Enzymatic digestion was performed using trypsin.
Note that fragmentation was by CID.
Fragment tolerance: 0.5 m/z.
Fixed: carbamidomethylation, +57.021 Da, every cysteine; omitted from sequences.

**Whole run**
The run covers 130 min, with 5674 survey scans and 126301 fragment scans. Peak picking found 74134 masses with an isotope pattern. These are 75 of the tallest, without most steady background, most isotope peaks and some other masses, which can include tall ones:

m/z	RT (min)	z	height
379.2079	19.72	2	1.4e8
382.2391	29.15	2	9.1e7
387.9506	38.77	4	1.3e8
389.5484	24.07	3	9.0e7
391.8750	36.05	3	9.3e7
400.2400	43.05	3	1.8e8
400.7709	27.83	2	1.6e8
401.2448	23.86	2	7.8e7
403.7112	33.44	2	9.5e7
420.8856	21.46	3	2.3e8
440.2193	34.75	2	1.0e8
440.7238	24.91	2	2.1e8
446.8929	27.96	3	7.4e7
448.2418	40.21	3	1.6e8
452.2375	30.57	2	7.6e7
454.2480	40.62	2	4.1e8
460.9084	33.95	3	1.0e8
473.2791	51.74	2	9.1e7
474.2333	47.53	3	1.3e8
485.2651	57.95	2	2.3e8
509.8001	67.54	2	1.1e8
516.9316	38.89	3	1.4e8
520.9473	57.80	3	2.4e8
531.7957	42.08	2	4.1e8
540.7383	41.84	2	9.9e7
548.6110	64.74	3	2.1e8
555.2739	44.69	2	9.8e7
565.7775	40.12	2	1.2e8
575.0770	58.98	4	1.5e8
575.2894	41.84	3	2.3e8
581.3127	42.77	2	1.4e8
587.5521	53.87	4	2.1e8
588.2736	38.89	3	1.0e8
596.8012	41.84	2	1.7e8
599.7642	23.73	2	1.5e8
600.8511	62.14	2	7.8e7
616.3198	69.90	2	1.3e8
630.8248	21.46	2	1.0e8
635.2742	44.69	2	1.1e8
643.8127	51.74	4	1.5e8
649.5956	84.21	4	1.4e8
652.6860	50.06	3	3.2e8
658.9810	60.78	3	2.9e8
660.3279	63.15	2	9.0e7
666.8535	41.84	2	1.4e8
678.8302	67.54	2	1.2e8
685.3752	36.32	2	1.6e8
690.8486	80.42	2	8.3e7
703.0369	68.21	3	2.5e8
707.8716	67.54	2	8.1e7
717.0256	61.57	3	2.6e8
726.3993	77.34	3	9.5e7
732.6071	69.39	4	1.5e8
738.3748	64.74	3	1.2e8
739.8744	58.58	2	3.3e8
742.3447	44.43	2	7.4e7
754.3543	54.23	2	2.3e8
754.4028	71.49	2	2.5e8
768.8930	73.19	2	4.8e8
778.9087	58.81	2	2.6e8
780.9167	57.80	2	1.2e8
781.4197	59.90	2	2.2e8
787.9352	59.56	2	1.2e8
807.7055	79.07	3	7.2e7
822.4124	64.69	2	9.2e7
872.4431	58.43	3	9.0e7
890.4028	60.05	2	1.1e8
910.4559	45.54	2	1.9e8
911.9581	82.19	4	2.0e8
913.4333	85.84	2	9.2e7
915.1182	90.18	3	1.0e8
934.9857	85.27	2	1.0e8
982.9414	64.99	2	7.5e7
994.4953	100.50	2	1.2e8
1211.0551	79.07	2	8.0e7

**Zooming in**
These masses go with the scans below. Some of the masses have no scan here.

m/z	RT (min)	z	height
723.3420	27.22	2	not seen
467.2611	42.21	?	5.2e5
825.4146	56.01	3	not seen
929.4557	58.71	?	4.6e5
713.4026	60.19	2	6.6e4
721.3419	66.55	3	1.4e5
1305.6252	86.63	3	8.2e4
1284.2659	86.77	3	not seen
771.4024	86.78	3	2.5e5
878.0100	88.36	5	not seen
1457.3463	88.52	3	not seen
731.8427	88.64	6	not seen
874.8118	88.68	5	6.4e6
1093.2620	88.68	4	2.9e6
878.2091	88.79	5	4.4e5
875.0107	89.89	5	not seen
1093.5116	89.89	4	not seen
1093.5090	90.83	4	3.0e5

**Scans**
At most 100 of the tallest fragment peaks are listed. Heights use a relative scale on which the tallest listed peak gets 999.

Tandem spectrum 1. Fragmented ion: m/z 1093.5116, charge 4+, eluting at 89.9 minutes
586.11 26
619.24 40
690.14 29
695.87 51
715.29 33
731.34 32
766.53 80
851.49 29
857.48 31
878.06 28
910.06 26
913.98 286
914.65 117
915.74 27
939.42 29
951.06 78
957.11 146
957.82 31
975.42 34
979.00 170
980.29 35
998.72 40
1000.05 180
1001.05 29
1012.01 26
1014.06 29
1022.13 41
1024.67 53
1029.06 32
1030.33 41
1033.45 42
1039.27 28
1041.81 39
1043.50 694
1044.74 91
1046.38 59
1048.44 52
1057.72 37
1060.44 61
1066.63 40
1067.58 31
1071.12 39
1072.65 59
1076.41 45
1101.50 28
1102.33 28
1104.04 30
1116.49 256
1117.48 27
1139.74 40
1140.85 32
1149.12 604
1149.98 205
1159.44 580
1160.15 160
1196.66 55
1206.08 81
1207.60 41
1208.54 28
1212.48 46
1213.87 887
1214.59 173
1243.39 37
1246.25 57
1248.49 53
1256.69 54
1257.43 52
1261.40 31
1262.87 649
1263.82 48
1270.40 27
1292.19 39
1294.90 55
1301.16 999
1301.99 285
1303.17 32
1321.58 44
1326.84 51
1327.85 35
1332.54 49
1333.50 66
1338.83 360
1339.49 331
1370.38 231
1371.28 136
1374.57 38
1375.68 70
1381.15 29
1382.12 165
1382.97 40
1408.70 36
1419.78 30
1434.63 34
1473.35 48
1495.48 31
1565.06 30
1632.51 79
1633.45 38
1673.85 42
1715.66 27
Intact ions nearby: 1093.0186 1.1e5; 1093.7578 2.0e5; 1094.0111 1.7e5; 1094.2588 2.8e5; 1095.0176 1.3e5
Peak identities:
- 979.00: y16(2+)
- 1149.12: y19(2+)
- 1206.08: y20(2+)
- 1370.38: y23(2+)
- 913.98: y23(3+)
- 957.11: y24(3+)
- 1000.05: y25(3+)
- 1673.85: y28(2+)
- 1116.49: y28(3+)
- 1159.44: y29(3+)
- 1213.87: y30(3+)
- 1262.87: y31(3+)
- 1301.16: y32(3+)
- 1338.83: y33(3+)
- 1382.12: y34(3+)
- 1374.57: b11
- 715.29: b6-18
- 1043.50: y26(3+) or y17(2+)
Plausible peptides: {"LN[+0.9840]EIDFYEAFMEEPMTIPDKPNSEEEIVSFVEEHRR": 0.55, "LNEIDFYEAFMEEPMTIPDKPNSEEEIVSFVEEHRR with an M+1 precursor": 0.35}
Deamidation and a 13C precursor both add about 1 Da.

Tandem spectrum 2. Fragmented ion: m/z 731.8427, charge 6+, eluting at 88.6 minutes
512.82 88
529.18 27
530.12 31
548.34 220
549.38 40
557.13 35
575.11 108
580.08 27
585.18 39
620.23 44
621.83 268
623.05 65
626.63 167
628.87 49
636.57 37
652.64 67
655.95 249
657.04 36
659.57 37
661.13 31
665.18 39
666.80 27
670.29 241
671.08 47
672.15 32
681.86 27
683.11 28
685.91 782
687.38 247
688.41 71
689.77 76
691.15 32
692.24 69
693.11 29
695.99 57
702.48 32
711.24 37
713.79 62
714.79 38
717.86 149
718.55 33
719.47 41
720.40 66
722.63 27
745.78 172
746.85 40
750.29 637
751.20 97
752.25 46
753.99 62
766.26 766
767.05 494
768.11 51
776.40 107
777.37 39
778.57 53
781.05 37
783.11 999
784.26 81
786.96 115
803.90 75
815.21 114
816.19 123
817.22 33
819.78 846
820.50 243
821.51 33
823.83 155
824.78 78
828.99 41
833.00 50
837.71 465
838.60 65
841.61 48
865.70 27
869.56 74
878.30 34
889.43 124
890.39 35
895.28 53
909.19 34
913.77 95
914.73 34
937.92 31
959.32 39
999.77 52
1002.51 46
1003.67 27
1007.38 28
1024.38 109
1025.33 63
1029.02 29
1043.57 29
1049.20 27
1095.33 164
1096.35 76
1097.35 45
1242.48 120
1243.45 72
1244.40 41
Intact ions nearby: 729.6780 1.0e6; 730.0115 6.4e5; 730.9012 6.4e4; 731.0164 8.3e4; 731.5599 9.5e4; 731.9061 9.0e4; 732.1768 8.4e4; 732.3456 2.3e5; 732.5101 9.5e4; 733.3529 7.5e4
Peak identities:
- 766.26: y19(3+)
- 837.71: y21(3+)
- 585.18: b5
- 895.28: b7
- 1024.38: b8
- 512.82: b8(2+)
- 1095.33: b9
- 548.34: b9(2+)
- 1242.48: b10
- 621.83: b10(2+)
- 687.38: b11(2+)
- 1025.33: b8 13C
- 1096.35: b9 13C
- 1243.45: b10 13C
Plausible peptides: {"LNEIDFYEAFMEEPM[+15.9949]TIPDKPNSEEEIVSFVEEHRR": 0.70, "LNEIDFYEAFM[+15.9949]EEPMTIPDKPNSEEEIVSFVEEHRR": 0.15}
The doubt is over which residue is modified.

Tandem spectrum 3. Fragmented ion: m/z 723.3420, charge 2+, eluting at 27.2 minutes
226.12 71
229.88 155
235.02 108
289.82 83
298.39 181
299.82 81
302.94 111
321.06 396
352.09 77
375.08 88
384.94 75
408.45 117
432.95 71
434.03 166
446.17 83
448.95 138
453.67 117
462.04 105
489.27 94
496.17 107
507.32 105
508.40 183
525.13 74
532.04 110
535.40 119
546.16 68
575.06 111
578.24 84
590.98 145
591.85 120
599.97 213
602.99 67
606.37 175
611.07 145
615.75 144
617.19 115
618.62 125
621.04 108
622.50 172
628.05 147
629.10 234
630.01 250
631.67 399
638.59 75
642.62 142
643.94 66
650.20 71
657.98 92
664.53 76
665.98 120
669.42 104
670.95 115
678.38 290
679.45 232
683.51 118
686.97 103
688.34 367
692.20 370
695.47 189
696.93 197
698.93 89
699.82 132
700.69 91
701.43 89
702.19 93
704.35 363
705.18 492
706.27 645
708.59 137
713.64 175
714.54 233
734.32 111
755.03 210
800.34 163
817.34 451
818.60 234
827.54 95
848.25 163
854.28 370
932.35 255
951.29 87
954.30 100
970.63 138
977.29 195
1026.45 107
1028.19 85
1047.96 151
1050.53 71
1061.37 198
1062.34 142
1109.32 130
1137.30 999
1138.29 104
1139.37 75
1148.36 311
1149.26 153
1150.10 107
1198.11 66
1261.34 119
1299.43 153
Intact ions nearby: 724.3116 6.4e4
Peak identities:
- 817.34: y7
- 932.35: y8
- 1061.37: y9
- 1148.36: y10
- 631.67: y11(2+)
- 629.10: b6
- 1299.43: b12
- 496.17: b5-18
- 951.29: b9-18
- 714.54: parent-18(2+)
- 1062.34: y9 13C
- 1149.26: y10 13C
Plausible peptides: {"SPISEDPENTQTK": 0.99}

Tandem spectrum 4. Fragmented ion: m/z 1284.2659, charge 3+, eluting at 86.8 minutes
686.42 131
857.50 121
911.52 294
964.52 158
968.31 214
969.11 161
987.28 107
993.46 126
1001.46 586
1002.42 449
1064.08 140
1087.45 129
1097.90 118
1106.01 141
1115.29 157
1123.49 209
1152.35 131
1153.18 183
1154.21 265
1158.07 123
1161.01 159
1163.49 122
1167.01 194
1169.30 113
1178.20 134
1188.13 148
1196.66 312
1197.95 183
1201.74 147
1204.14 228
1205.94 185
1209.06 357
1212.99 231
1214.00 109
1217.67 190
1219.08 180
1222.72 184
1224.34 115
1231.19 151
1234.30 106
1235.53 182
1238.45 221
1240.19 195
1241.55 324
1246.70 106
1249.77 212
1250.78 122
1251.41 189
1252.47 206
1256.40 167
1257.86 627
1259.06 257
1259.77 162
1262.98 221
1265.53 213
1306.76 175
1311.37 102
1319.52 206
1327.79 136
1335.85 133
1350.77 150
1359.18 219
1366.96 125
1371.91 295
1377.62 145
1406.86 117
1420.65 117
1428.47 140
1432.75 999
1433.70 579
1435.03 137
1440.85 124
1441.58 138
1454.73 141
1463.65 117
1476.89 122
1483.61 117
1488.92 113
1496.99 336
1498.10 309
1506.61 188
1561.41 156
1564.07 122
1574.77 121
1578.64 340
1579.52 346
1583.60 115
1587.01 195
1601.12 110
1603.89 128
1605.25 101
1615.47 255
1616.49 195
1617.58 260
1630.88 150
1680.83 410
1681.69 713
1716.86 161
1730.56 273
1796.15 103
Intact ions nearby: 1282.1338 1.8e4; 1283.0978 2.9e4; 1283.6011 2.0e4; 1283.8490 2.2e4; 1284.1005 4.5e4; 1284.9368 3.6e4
Peak identities:
- 1222.72: y10
- 1123.49: y19(2+)
- 1188.13: y20(2+)
- 1311.37: y22(2+)
- 1681.69: y28(2+)
- 1064.08: b18(2+)
- 968.31: y16(2+) or b8-18
Plausible peptides: {"M[+15.9949]NEVGFYEPFMDEPN[+0.9840]VIPNKPYTEEELVEFVK": 0.10, "M[+15.9949]N[+0.9840]EVGFYEPFMDEPNVIPNKPYTEEELVEFVK": 0.10, "M[+15.9949]NEVGFYEPFMDEPNVIPNKPYTEEELVEFVK with an M+1 precursor": 0.05}

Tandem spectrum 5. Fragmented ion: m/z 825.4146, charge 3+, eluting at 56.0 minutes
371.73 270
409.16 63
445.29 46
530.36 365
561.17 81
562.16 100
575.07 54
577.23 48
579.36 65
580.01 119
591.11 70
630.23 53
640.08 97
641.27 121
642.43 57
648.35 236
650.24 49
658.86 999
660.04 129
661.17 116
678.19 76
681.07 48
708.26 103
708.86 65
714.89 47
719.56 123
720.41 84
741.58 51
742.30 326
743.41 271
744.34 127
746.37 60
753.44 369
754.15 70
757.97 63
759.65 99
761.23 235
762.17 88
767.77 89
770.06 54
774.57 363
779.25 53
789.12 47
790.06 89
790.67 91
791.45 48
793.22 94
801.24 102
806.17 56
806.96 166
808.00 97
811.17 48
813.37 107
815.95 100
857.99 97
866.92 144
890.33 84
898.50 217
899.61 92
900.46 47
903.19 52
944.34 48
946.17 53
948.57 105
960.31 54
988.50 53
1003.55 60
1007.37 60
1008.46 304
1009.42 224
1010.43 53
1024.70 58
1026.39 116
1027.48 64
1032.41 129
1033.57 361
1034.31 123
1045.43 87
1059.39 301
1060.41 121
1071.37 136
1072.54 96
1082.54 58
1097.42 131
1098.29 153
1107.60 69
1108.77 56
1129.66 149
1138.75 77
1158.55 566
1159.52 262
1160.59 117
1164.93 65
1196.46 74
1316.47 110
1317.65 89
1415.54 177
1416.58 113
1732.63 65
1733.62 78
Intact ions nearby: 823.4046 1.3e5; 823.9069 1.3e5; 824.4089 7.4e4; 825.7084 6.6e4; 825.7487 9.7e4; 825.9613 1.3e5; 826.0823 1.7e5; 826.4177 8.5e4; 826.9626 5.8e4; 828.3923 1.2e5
Peak identities:
- 742.30: y7
- 371.73: y7(2+)
- 445.29: y8(2+)
- 946.17: y9
- 1059.39: y10
- 530.36: y10(2+)
- 1316.47: y13
- 658.86: y13(2+)
- 779.25: y16(2+)
- 948.57: y20(2+)
- 1033.57: y22(2+)
- 1138.75: y24(2+)
- 409.16: b4
- 579.36: b6
- 988.50: b11
- 1045.43: b12
- 1158.55: b13
- 580.01: b13(2+)
- 1415.54: b16
- 708.26: b16(2+)
- 793.22: b18(2+)
- 1732.63: b19
- 866.92: b19(2+)
- 561.17: b6-18
- 857.99: b19-18(2+)
- 648.35: a7
- 1060.41: y10 13C
- 1159.52: b13 13C
- 1317.65: y13 13C
- 1416.58: b16 13C
- 1733.62: b19 13C
Plausible peptides: {"VVPLP[+15.9949]GPP[+15.9949]GAAGLP[+15.9949]GSP[+15.9949]GFP[+15.9949]GPQGDR": 0.65, "VVPLP[+15.9949]GPP[+15.9949]GAAGLP[+15.9949]GSP[+15.9949]GFPGP[+15.9949]QGDR": 0.05}
The doubt is over which residue is modified.

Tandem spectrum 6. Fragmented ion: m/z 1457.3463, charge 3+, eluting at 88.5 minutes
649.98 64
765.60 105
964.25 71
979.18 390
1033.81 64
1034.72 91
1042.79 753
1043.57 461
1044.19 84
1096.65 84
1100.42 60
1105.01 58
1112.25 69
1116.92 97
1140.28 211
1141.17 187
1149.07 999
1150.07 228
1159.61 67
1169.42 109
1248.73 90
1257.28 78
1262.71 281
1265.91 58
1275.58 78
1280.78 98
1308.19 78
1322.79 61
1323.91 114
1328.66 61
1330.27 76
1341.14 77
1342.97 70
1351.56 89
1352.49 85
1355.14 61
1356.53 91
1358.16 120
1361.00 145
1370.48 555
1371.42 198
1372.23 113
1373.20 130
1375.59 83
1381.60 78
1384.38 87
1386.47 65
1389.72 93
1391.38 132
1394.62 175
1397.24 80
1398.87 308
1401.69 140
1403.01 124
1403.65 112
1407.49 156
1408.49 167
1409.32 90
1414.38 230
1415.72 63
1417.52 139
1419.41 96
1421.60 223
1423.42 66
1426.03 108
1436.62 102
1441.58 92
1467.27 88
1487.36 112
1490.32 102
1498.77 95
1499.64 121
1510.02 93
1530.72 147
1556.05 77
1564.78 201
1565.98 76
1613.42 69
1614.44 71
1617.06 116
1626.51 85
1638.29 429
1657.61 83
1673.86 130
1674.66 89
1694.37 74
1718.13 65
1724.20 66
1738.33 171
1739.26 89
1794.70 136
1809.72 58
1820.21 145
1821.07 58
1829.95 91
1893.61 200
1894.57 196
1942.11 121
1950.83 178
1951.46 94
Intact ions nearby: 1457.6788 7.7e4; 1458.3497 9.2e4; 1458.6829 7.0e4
Peak identities:
- 765.60: y12(2+)
- 979.18: y16(2+)
- 1100.42: y18(2+)
- 1149.07: y19(2+)
- 1370.48: y23(2+)
- 1499.64: y25(2+)
- 1564.78: y26(2+)
- 1638.29: y27(2+)
- 1673.86: y28(2+)
- 1738.33: y29(2+)
- 1820.21: y30(2+)
- 1893.61: y31(2+)
- 1262.71: y31(3+)
- 1950.83: y32(2+)
- 1421.60: b24(2+)
- 1356.53: b23(2+) or b11-17
Plausible peptides: {"LNEIDFYEAFMEEPMTIPDKPNSEEEIVSFVEEHRR": 0.90}

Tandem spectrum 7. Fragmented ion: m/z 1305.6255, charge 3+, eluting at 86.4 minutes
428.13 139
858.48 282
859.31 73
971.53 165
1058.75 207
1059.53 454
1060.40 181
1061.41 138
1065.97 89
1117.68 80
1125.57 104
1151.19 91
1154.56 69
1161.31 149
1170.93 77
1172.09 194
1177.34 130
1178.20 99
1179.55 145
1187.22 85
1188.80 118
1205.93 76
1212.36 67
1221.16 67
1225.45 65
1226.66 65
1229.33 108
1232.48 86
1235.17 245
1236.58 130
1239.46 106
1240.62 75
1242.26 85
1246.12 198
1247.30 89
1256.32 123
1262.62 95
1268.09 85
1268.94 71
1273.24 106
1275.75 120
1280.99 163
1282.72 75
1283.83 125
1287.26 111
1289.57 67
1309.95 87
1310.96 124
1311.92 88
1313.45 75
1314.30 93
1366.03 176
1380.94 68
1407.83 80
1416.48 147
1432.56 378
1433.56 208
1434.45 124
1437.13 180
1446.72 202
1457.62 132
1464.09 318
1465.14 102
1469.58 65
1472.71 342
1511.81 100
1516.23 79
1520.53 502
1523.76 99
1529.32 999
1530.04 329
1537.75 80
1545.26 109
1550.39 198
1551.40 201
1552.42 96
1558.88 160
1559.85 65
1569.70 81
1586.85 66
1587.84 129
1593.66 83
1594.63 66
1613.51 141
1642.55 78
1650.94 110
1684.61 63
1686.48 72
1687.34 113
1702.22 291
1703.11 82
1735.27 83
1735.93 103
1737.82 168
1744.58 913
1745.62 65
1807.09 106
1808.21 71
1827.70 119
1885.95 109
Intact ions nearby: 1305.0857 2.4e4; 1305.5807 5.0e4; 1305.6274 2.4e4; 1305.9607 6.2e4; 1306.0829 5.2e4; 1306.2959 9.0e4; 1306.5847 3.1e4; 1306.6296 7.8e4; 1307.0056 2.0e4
Peak identities:
- 428.13: y4
- 858.48: y8
- 971.53: y9
- 1446.72: y13
- 1593.66: y14
- 1065.97: y19(2+)
- 1558.88: y28(2+)
- 1058.75: y29(3+)
- 1702.22: y31(2+)
- 1737.82: y32(2+)
- 1235.17: b24(2+)
- 1366.03: b26(2+)
- 1416.48: b27(2+)
- 1472.71: b28(2+)
- 1529.32: b29(2+)
- 1613.51: b31(2+)
- 1744.58: b33(2+)
- 1282.72: y12-17
- 1289.57: y24-18(2+)
- 1735.27: b33-18(2+)
- 1464.09: b28-18(2+) or b28-17(2+)
- 1520.53: b29-18(2+) or b29-17(2+)
- 859.31: y8 13C
- 1594.63: y14 13C
Plausible peptides: {"GGQAQATQGYLEDEHAGAHAEEAFFNTILPAFDPALK": 0.90}

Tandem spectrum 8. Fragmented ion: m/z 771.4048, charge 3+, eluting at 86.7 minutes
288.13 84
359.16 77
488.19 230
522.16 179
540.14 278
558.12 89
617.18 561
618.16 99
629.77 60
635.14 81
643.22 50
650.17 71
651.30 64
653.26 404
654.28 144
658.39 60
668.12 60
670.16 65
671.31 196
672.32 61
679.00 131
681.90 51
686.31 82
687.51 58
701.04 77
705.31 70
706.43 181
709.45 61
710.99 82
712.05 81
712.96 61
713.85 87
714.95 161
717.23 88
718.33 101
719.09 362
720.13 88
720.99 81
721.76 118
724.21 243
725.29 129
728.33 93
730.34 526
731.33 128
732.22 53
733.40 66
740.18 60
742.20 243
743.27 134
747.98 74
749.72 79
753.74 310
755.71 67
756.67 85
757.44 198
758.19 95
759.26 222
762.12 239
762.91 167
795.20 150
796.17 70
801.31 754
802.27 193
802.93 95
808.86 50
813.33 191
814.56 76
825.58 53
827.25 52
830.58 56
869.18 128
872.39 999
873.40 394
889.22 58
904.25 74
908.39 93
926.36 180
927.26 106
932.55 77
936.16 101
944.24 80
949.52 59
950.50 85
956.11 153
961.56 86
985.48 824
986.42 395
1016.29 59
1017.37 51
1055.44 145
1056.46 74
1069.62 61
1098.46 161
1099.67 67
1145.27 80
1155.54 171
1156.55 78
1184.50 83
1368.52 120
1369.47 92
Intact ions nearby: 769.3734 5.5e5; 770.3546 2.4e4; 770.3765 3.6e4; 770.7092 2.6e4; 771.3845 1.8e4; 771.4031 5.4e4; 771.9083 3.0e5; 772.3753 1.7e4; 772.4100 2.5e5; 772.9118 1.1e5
Peak identities:
- 749.72: y13(2+)
- 558.12: b7
- 671.31: b8
- 742.20: b9
- 813.33: b10
- 926.36: b11
- 1055.44: b12
- 1184.50: b13
- 1368.52: b15
- 985.48: b20(2+)
- 540.14: b7-18
- 653.26: b8-18
- 724.21: b9-18
- 908.39: b11-18
- 753.74: b16-18(2+)
- 654.28: b8-18 13C
- 672.32: b8 13C
- 725.29: b9-18 13C
- 743.27: b9 13C
- 927.26: b11 13C
- 1369.47: b15 13C
Plausible peptides: {"GEGGSGLLAAIEEAIRISEDPAR with an M+1 precursor": 0.98}

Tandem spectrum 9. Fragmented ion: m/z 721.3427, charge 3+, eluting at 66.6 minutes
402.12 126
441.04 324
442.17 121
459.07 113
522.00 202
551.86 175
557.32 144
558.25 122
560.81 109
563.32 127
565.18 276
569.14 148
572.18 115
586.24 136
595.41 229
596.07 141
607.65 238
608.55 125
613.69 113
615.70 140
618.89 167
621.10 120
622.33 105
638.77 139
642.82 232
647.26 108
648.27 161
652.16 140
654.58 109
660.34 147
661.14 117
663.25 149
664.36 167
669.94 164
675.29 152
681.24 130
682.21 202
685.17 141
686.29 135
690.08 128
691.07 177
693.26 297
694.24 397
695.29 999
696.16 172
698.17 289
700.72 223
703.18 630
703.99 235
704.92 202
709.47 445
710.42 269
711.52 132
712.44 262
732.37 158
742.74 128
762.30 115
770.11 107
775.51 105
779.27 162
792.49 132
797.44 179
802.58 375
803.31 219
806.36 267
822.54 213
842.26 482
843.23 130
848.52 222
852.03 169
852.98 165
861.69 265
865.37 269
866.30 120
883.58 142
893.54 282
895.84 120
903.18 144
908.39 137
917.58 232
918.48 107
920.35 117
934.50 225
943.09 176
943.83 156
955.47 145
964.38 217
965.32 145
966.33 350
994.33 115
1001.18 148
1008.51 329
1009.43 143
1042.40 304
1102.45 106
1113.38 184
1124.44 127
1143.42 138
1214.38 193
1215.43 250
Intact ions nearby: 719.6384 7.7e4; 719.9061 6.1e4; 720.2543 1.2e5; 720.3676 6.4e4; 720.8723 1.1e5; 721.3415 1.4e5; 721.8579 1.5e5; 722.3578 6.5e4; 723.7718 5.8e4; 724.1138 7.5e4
Peak identities:
- 441.04: y3
- 569.14: y4
- 682.21: y5
- 842.26: y6
- 955.47: y7
- 1042.40: y8
- 1143.42: y9
- 572.18: y9(2+)
- 806.36: b7
- 920.35: b8
- 560.81: b10(2+)
- 797.44: b14(2+)
- 1008.51: b17(2+)
- 442.17: y3 13C
- 843.23: y6 13C
Plausible peptides: {"EMDPHVPNVTSLCLQYMK": 0.99}

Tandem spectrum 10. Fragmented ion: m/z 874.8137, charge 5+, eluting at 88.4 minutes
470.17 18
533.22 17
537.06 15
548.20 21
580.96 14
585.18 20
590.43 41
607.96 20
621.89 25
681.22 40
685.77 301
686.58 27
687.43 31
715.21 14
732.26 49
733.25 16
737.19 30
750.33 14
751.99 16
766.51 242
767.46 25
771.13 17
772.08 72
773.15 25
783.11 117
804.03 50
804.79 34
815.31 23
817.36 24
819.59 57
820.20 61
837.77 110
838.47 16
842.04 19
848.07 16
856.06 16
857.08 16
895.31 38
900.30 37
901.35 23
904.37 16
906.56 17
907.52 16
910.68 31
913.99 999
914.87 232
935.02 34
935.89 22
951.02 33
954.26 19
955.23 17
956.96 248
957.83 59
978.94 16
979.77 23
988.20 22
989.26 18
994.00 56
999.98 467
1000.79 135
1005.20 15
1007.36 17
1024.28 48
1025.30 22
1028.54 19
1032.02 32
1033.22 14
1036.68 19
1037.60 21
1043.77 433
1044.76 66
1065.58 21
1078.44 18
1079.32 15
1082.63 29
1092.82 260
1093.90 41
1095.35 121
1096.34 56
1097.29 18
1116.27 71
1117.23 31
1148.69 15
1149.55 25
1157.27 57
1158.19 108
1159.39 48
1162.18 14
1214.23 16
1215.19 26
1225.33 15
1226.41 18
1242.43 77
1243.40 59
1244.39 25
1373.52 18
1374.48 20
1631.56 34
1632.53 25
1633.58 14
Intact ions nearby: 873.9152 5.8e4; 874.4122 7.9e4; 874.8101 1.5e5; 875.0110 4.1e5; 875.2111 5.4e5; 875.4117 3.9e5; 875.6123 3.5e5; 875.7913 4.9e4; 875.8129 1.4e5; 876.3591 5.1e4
Peak identities:
- 1158.19: y9
- 766.51: y19(3+)
- 837.77: y21(3+)
- 913.99: y23(3+)
- 956.96: y24(3+)
- 999.98: y25(3+)
- 1043.77: y26(3+)
- 1092.82: y27(3+)
- 585.18: b5
- 732.26: b6
- 895.31: b7
- 1024.28: b8
- 1095.35: b9
- 1242.43: b10
- 1631.56: b13
- 733.25: b6 13C
- 1025.30: b8 13C
- 1096.34: b9 13C
- 1243.40: b10 13C
- 1632.53: b13 13C
Plausible peptides: {"LNEIDFYEAFMEEPMTIPDKPNSEEEIVSFVEEHRR": 0.90}

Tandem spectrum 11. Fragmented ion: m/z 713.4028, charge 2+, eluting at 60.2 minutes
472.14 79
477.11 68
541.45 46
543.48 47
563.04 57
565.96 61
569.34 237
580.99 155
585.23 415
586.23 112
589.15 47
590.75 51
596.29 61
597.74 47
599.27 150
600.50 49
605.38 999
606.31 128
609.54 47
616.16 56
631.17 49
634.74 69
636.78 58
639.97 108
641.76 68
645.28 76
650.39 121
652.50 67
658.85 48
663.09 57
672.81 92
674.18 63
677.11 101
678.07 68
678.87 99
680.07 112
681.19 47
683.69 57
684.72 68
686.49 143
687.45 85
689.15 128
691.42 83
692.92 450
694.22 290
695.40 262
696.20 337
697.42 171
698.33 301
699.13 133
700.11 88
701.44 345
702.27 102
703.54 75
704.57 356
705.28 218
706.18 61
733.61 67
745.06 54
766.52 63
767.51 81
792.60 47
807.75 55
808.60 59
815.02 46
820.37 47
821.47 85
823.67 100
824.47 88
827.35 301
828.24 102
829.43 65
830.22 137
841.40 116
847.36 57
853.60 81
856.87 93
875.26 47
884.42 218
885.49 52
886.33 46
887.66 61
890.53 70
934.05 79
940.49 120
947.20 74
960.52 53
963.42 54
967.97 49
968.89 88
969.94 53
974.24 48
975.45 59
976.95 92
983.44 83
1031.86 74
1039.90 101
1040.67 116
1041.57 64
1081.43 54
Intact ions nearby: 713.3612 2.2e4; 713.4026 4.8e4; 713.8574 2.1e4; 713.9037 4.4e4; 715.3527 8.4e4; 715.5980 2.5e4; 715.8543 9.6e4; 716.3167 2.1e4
Peak identities:
- 585.23: y5
- 827.35: y7
- 940.49: y8
- 605.38: y11(2+)
- 599.27: b6
- 841.40: b8
- 694.22: b7-18
- 704.57: parent-18(2+)
- 586.23: y5 13C
- 828.24: y7 13C
Plausible peptides: {"SEPATLLQ[+0.9840]PVTIR": 0.65}

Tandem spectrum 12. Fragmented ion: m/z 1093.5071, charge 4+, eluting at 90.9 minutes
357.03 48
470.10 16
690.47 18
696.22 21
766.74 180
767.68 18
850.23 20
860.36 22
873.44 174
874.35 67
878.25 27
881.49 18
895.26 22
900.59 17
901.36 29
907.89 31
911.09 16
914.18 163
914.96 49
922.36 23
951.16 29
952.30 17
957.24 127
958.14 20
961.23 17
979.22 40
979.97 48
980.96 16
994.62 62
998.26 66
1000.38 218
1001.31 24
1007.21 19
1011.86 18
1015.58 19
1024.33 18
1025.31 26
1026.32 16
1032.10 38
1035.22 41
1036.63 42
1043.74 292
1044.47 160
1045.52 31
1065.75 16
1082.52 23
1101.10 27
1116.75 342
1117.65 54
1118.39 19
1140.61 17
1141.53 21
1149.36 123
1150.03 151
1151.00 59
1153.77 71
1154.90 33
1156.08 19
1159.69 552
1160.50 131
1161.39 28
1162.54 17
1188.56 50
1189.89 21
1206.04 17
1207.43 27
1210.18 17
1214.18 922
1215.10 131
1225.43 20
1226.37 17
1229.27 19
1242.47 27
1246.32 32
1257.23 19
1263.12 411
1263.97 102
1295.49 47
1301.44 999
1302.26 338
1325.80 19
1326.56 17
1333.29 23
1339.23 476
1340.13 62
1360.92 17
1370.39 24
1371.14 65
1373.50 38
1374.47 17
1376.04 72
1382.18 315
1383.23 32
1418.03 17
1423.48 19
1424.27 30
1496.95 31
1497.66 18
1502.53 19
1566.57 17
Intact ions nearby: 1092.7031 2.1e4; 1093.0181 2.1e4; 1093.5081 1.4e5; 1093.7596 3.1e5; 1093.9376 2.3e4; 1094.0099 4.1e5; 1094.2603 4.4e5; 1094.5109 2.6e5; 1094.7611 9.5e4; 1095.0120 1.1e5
Compared with scan 10, this peptide measures about 0.97 Da heavier. The peaks in common include scan 10's b7, b10, y19(3+), y23(3+), y24(3+) and y25(3+).
Peak identities:
- 873.44: y14(2+)
- 1043.74: y17(2+)
- 1101.10: y18(2+)
- 1150.03: y19(2+)
- 766.74: y19(3+)
- 914.18: y23(3+)
- 957.24: y24(3+)
- 1000.38: y25(3+)
- 1116.75: y28(3+)
- 1159.69: y29(3+)
- 1214.18: y30(3+)
- 1263.12: y31(3+)
- 1301.44: y32(3+)
- 1339.23: y33(3+)
- 1382.18: y34(3+)
- 357.03: b3
- 895.26: b7
- 1242.47: b10
- 1373.50: b11
- 1374.47: b11 13C
Plausible peptides: {"LNEIDFYEAFMEEPMTIPDKPN[+0.9840]SEEEIVSFVEEHRR": 0.90}

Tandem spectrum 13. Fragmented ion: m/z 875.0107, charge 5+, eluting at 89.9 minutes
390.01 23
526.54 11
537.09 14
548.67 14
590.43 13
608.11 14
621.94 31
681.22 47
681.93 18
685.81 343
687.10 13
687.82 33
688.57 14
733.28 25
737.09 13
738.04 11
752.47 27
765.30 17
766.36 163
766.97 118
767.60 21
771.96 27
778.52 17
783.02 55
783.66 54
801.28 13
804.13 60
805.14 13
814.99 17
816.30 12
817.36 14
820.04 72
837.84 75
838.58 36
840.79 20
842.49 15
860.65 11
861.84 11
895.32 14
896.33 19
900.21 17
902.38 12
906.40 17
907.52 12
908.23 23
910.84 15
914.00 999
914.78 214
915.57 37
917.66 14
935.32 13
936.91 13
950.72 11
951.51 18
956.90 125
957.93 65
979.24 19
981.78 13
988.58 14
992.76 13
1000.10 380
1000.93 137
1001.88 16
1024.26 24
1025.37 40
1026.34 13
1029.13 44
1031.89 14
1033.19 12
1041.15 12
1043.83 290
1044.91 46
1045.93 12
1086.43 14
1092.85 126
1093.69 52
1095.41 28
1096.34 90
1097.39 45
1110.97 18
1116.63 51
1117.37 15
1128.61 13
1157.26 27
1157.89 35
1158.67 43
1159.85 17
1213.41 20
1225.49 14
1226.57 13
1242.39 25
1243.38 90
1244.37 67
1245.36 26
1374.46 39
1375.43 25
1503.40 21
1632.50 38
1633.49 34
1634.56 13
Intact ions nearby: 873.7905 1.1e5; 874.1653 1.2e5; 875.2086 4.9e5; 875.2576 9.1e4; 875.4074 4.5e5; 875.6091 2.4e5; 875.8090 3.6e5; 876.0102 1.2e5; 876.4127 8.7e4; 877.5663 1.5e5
The same neutral mass as scan 12, in a different charge state. A modification may sit on another residue here, which would move the fragments between the two sites. Recurring here: that scan's y19(3+), y23(3+), y24(3+) and y25(3+).
Peak identities:
- 1158.67: y9
- 766.36: y19(3+)
- 914.00: y23(3+)
- 956.90: y24(3+)
- 1000.10: y25(3+)
- 1043.83: y26(3+)
- 1092.85: y27(3+)
- 733.28: b6
- 1025.37: b8
- 1096.34: b9
- 1243.38: b10
- 1374.46: b11
- 1632.50: b13
- 1026.34: b8 13C
- 1097.39: b9 13C
- 1159.85: y9 13C
- 1244.37: b10 13C
- 1375.43: b11 13C
- 1633.49: b13 13C
Plausible peptides: {"LN[+0.9840]EIDFYEAFMEEPMTIPDKPNSEEEIVSFVEEHRR": 0.80}

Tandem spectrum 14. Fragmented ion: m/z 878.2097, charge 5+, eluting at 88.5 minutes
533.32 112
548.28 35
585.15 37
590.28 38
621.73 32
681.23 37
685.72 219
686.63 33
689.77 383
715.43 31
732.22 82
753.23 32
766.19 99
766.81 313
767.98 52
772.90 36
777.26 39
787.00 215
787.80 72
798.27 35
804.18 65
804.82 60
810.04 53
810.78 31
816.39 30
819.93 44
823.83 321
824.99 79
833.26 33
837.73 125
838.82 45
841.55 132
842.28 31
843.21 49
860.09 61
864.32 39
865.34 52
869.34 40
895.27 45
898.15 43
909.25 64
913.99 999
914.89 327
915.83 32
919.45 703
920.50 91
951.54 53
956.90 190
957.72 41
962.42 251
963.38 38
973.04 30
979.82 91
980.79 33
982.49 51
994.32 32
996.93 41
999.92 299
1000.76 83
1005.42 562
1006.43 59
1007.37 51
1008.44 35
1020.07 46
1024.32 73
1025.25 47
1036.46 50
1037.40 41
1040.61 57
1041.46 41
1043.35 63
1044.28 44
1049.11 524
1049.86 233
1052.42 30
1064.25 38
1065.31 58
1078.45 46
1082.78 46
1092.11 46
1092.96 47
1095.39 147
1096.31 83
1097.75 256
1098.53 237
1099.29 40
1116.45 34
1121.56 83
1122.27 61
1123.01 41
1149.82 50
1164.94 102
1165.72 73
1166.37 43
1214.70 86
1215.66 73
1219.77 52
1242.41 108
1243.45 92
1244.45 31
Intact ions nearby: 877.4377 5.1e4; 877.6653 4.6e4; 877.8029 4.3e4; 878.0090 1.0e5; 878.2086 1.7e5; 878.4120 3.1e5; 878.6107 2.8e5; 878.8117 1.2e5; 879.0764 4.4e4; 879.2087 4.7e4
Peak identities:
- 766.81: y19(3+)
- 919.45: y23(3+)
- 962.42: y24(3+)
- 1005.42: y25(3+)
- 1049.11: y26(3+)
- 1121.56: y28(3+)
- 732.22: b6
- 1095.39: b9
- 1242.41: b10
- 1096.31: b9 13C
- 1243.45: b10 13C
Plausible peptides: {"LNEIDFYEAFMEEPM[+15.9949]TIPDKPNSEEEIVSFVEEHRR with an M+1 precursor": 0.35, "LNEIDFYEAFMEEPM[+15.9949]TIPDKPN[+0.9840]SEEEIVSFVEEHRR": 0.15, "LNEIDFYEAFM[+15.9949]EEPMTIPDKPN[+0.9840]SEEEIVSFVEEHRR": 0.10}

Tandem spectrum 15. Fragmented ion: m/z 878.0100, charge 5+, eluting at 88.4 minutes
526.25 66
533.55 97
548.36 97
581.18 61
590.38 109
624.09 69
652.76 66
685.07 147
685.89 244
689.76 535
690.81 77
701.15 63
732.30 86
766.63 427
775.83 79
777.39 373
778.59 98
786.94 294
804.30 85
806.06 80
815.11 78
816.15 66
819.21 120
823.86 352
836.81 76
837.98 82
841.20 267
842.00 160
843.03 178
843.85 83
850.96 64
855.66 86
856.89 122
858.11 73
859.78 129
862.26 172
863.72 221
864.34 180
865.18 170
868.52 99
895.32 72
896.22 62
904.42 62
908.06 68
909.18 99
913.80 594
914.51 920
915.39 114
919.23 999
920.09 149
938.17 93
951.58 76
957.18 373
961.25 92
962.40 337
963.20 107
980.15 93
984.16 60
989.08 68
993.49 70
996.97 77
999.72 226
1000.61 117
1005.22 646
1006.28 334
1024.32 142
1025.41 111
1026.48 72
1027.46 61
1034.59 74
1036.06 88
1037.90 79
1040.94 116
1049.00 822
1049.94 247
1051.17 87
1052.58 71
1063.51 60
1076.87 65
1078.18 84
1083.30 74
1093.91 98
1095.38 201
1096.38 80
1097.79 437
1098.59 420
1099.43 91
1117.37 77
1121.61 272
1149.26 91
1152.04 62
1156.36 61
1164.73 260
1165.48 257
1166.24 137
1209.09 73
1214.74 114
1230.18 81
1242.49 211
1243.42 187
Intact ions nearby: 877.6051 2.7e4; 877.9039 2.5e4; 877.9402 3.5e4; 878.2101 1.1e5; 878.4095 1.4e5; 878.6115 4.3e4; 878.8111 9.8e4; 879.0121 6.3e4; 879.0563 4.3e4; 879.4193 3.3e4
Against scan 10, this peptide measures about 15.98 Da heavier. Shared peaks include scan 10's b6, b7, b8, b9, b10 and y19(3+). Moved by the same mass, divided by the ion's charge: that scan's y23(3+) to 919.23, y24(3+) to 962.40, y25(3+) to 1005.22, y26(3+) to 1049.00.
Peak identities:
- 1149.26: y19(2+)
- 766.63: y19(3+)
- 919.23: y23(3+)
- 962.40: y24(3+)
- 1005.22: y25(3+)
- 1049.00: y26(3+)
- 732.30: b6
- 895.32: b7
- 1024.32: b8
- 1095.38: b9
- 1242.49: b10
- 1093.91: b18(2+)
- 1025.41: b8 13C
- 1096.38: b9 13C
- 1243.42: b10 13C
Plausible peptides: {"LNEIDFYEAFMEEPM[+15.9949]TIPDKPNSEEEIVSFVEEHRR": 0.55, "LNEIDFYEAFM[+15.9949]EEPMTIPDKPNSEEEIVSFVEEHRR": 0.35}
The doubt is over which residue is modified.

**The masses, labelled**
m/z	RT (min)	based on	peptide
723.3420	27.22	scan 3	SPISEDPENTQTK
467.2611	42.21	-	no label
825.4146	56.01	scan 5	VVPLP[+15.9949]GPP[+15.9949]GAAGLP[+15.9949]GSP[+15.9949]GFP[+15.9949]GPQGDR (uncertain)
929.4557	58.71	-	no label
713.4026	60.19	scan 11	SEPATLLQ[+0.9840]PVTIR (uncertain)
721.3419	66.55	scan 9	EMDPHVPNVTSLCLQYMK
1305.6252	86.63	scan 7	GGQAQATQGYLEDEHAGAHAEEAFFNTILPAFDPALK
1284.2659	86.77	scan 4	M[+15.9949]NEVGFYEPFMDEPN[+0.9840]VIPNKPYTEEELVEFVK (only a guess)
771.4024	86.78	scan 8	GEGGSGLLAAIEEAIRISEDPAR with an M+1 precursor
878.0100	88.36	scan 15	LNEIDFYEAFMEEPM[+15.9949]TIPDKPNSEEEIVSFVEEHRR (site uncertain)
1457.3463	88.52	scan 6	LNEIDFYEAFMEEPMTIPDKPNSEEEIVSFVEEHRR
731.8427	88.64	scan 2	LNEIDFYEAFMEEPM[+15.9949]TIPDKPNSEEEIVSFVEEHRR (site uncertain)
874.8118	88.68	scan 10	LNEIDFYEAFMEEPMTIPDKPNSEEEIVSFVEEHRR
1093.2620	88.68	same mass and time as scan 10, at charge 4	LNEIDFYEAFMEEPMTIPDKPNSEEEIVSFVEEHRR
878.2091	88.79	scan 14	LNEIDFYEAFMEEPM[+15.9949]TIPDKPNSEEEIVSFVEEHRR with an M+1 precursor (only a guess)
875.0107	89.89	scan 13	LN[+0.9840]EIDFYEAFMEEPMTIPDKPNSEEEIVSFVEEHRR (uncertain)
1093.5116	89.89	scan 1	LN[+0.9840]EIDFYEAFMEEPMTIPDKPNSEEEIVSFVEEHRR (uncertain)
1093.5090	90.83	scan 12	LNEIDFYEAFMEEPMTIPDKPN[+0.9840]SEEEIVSFVEEHRR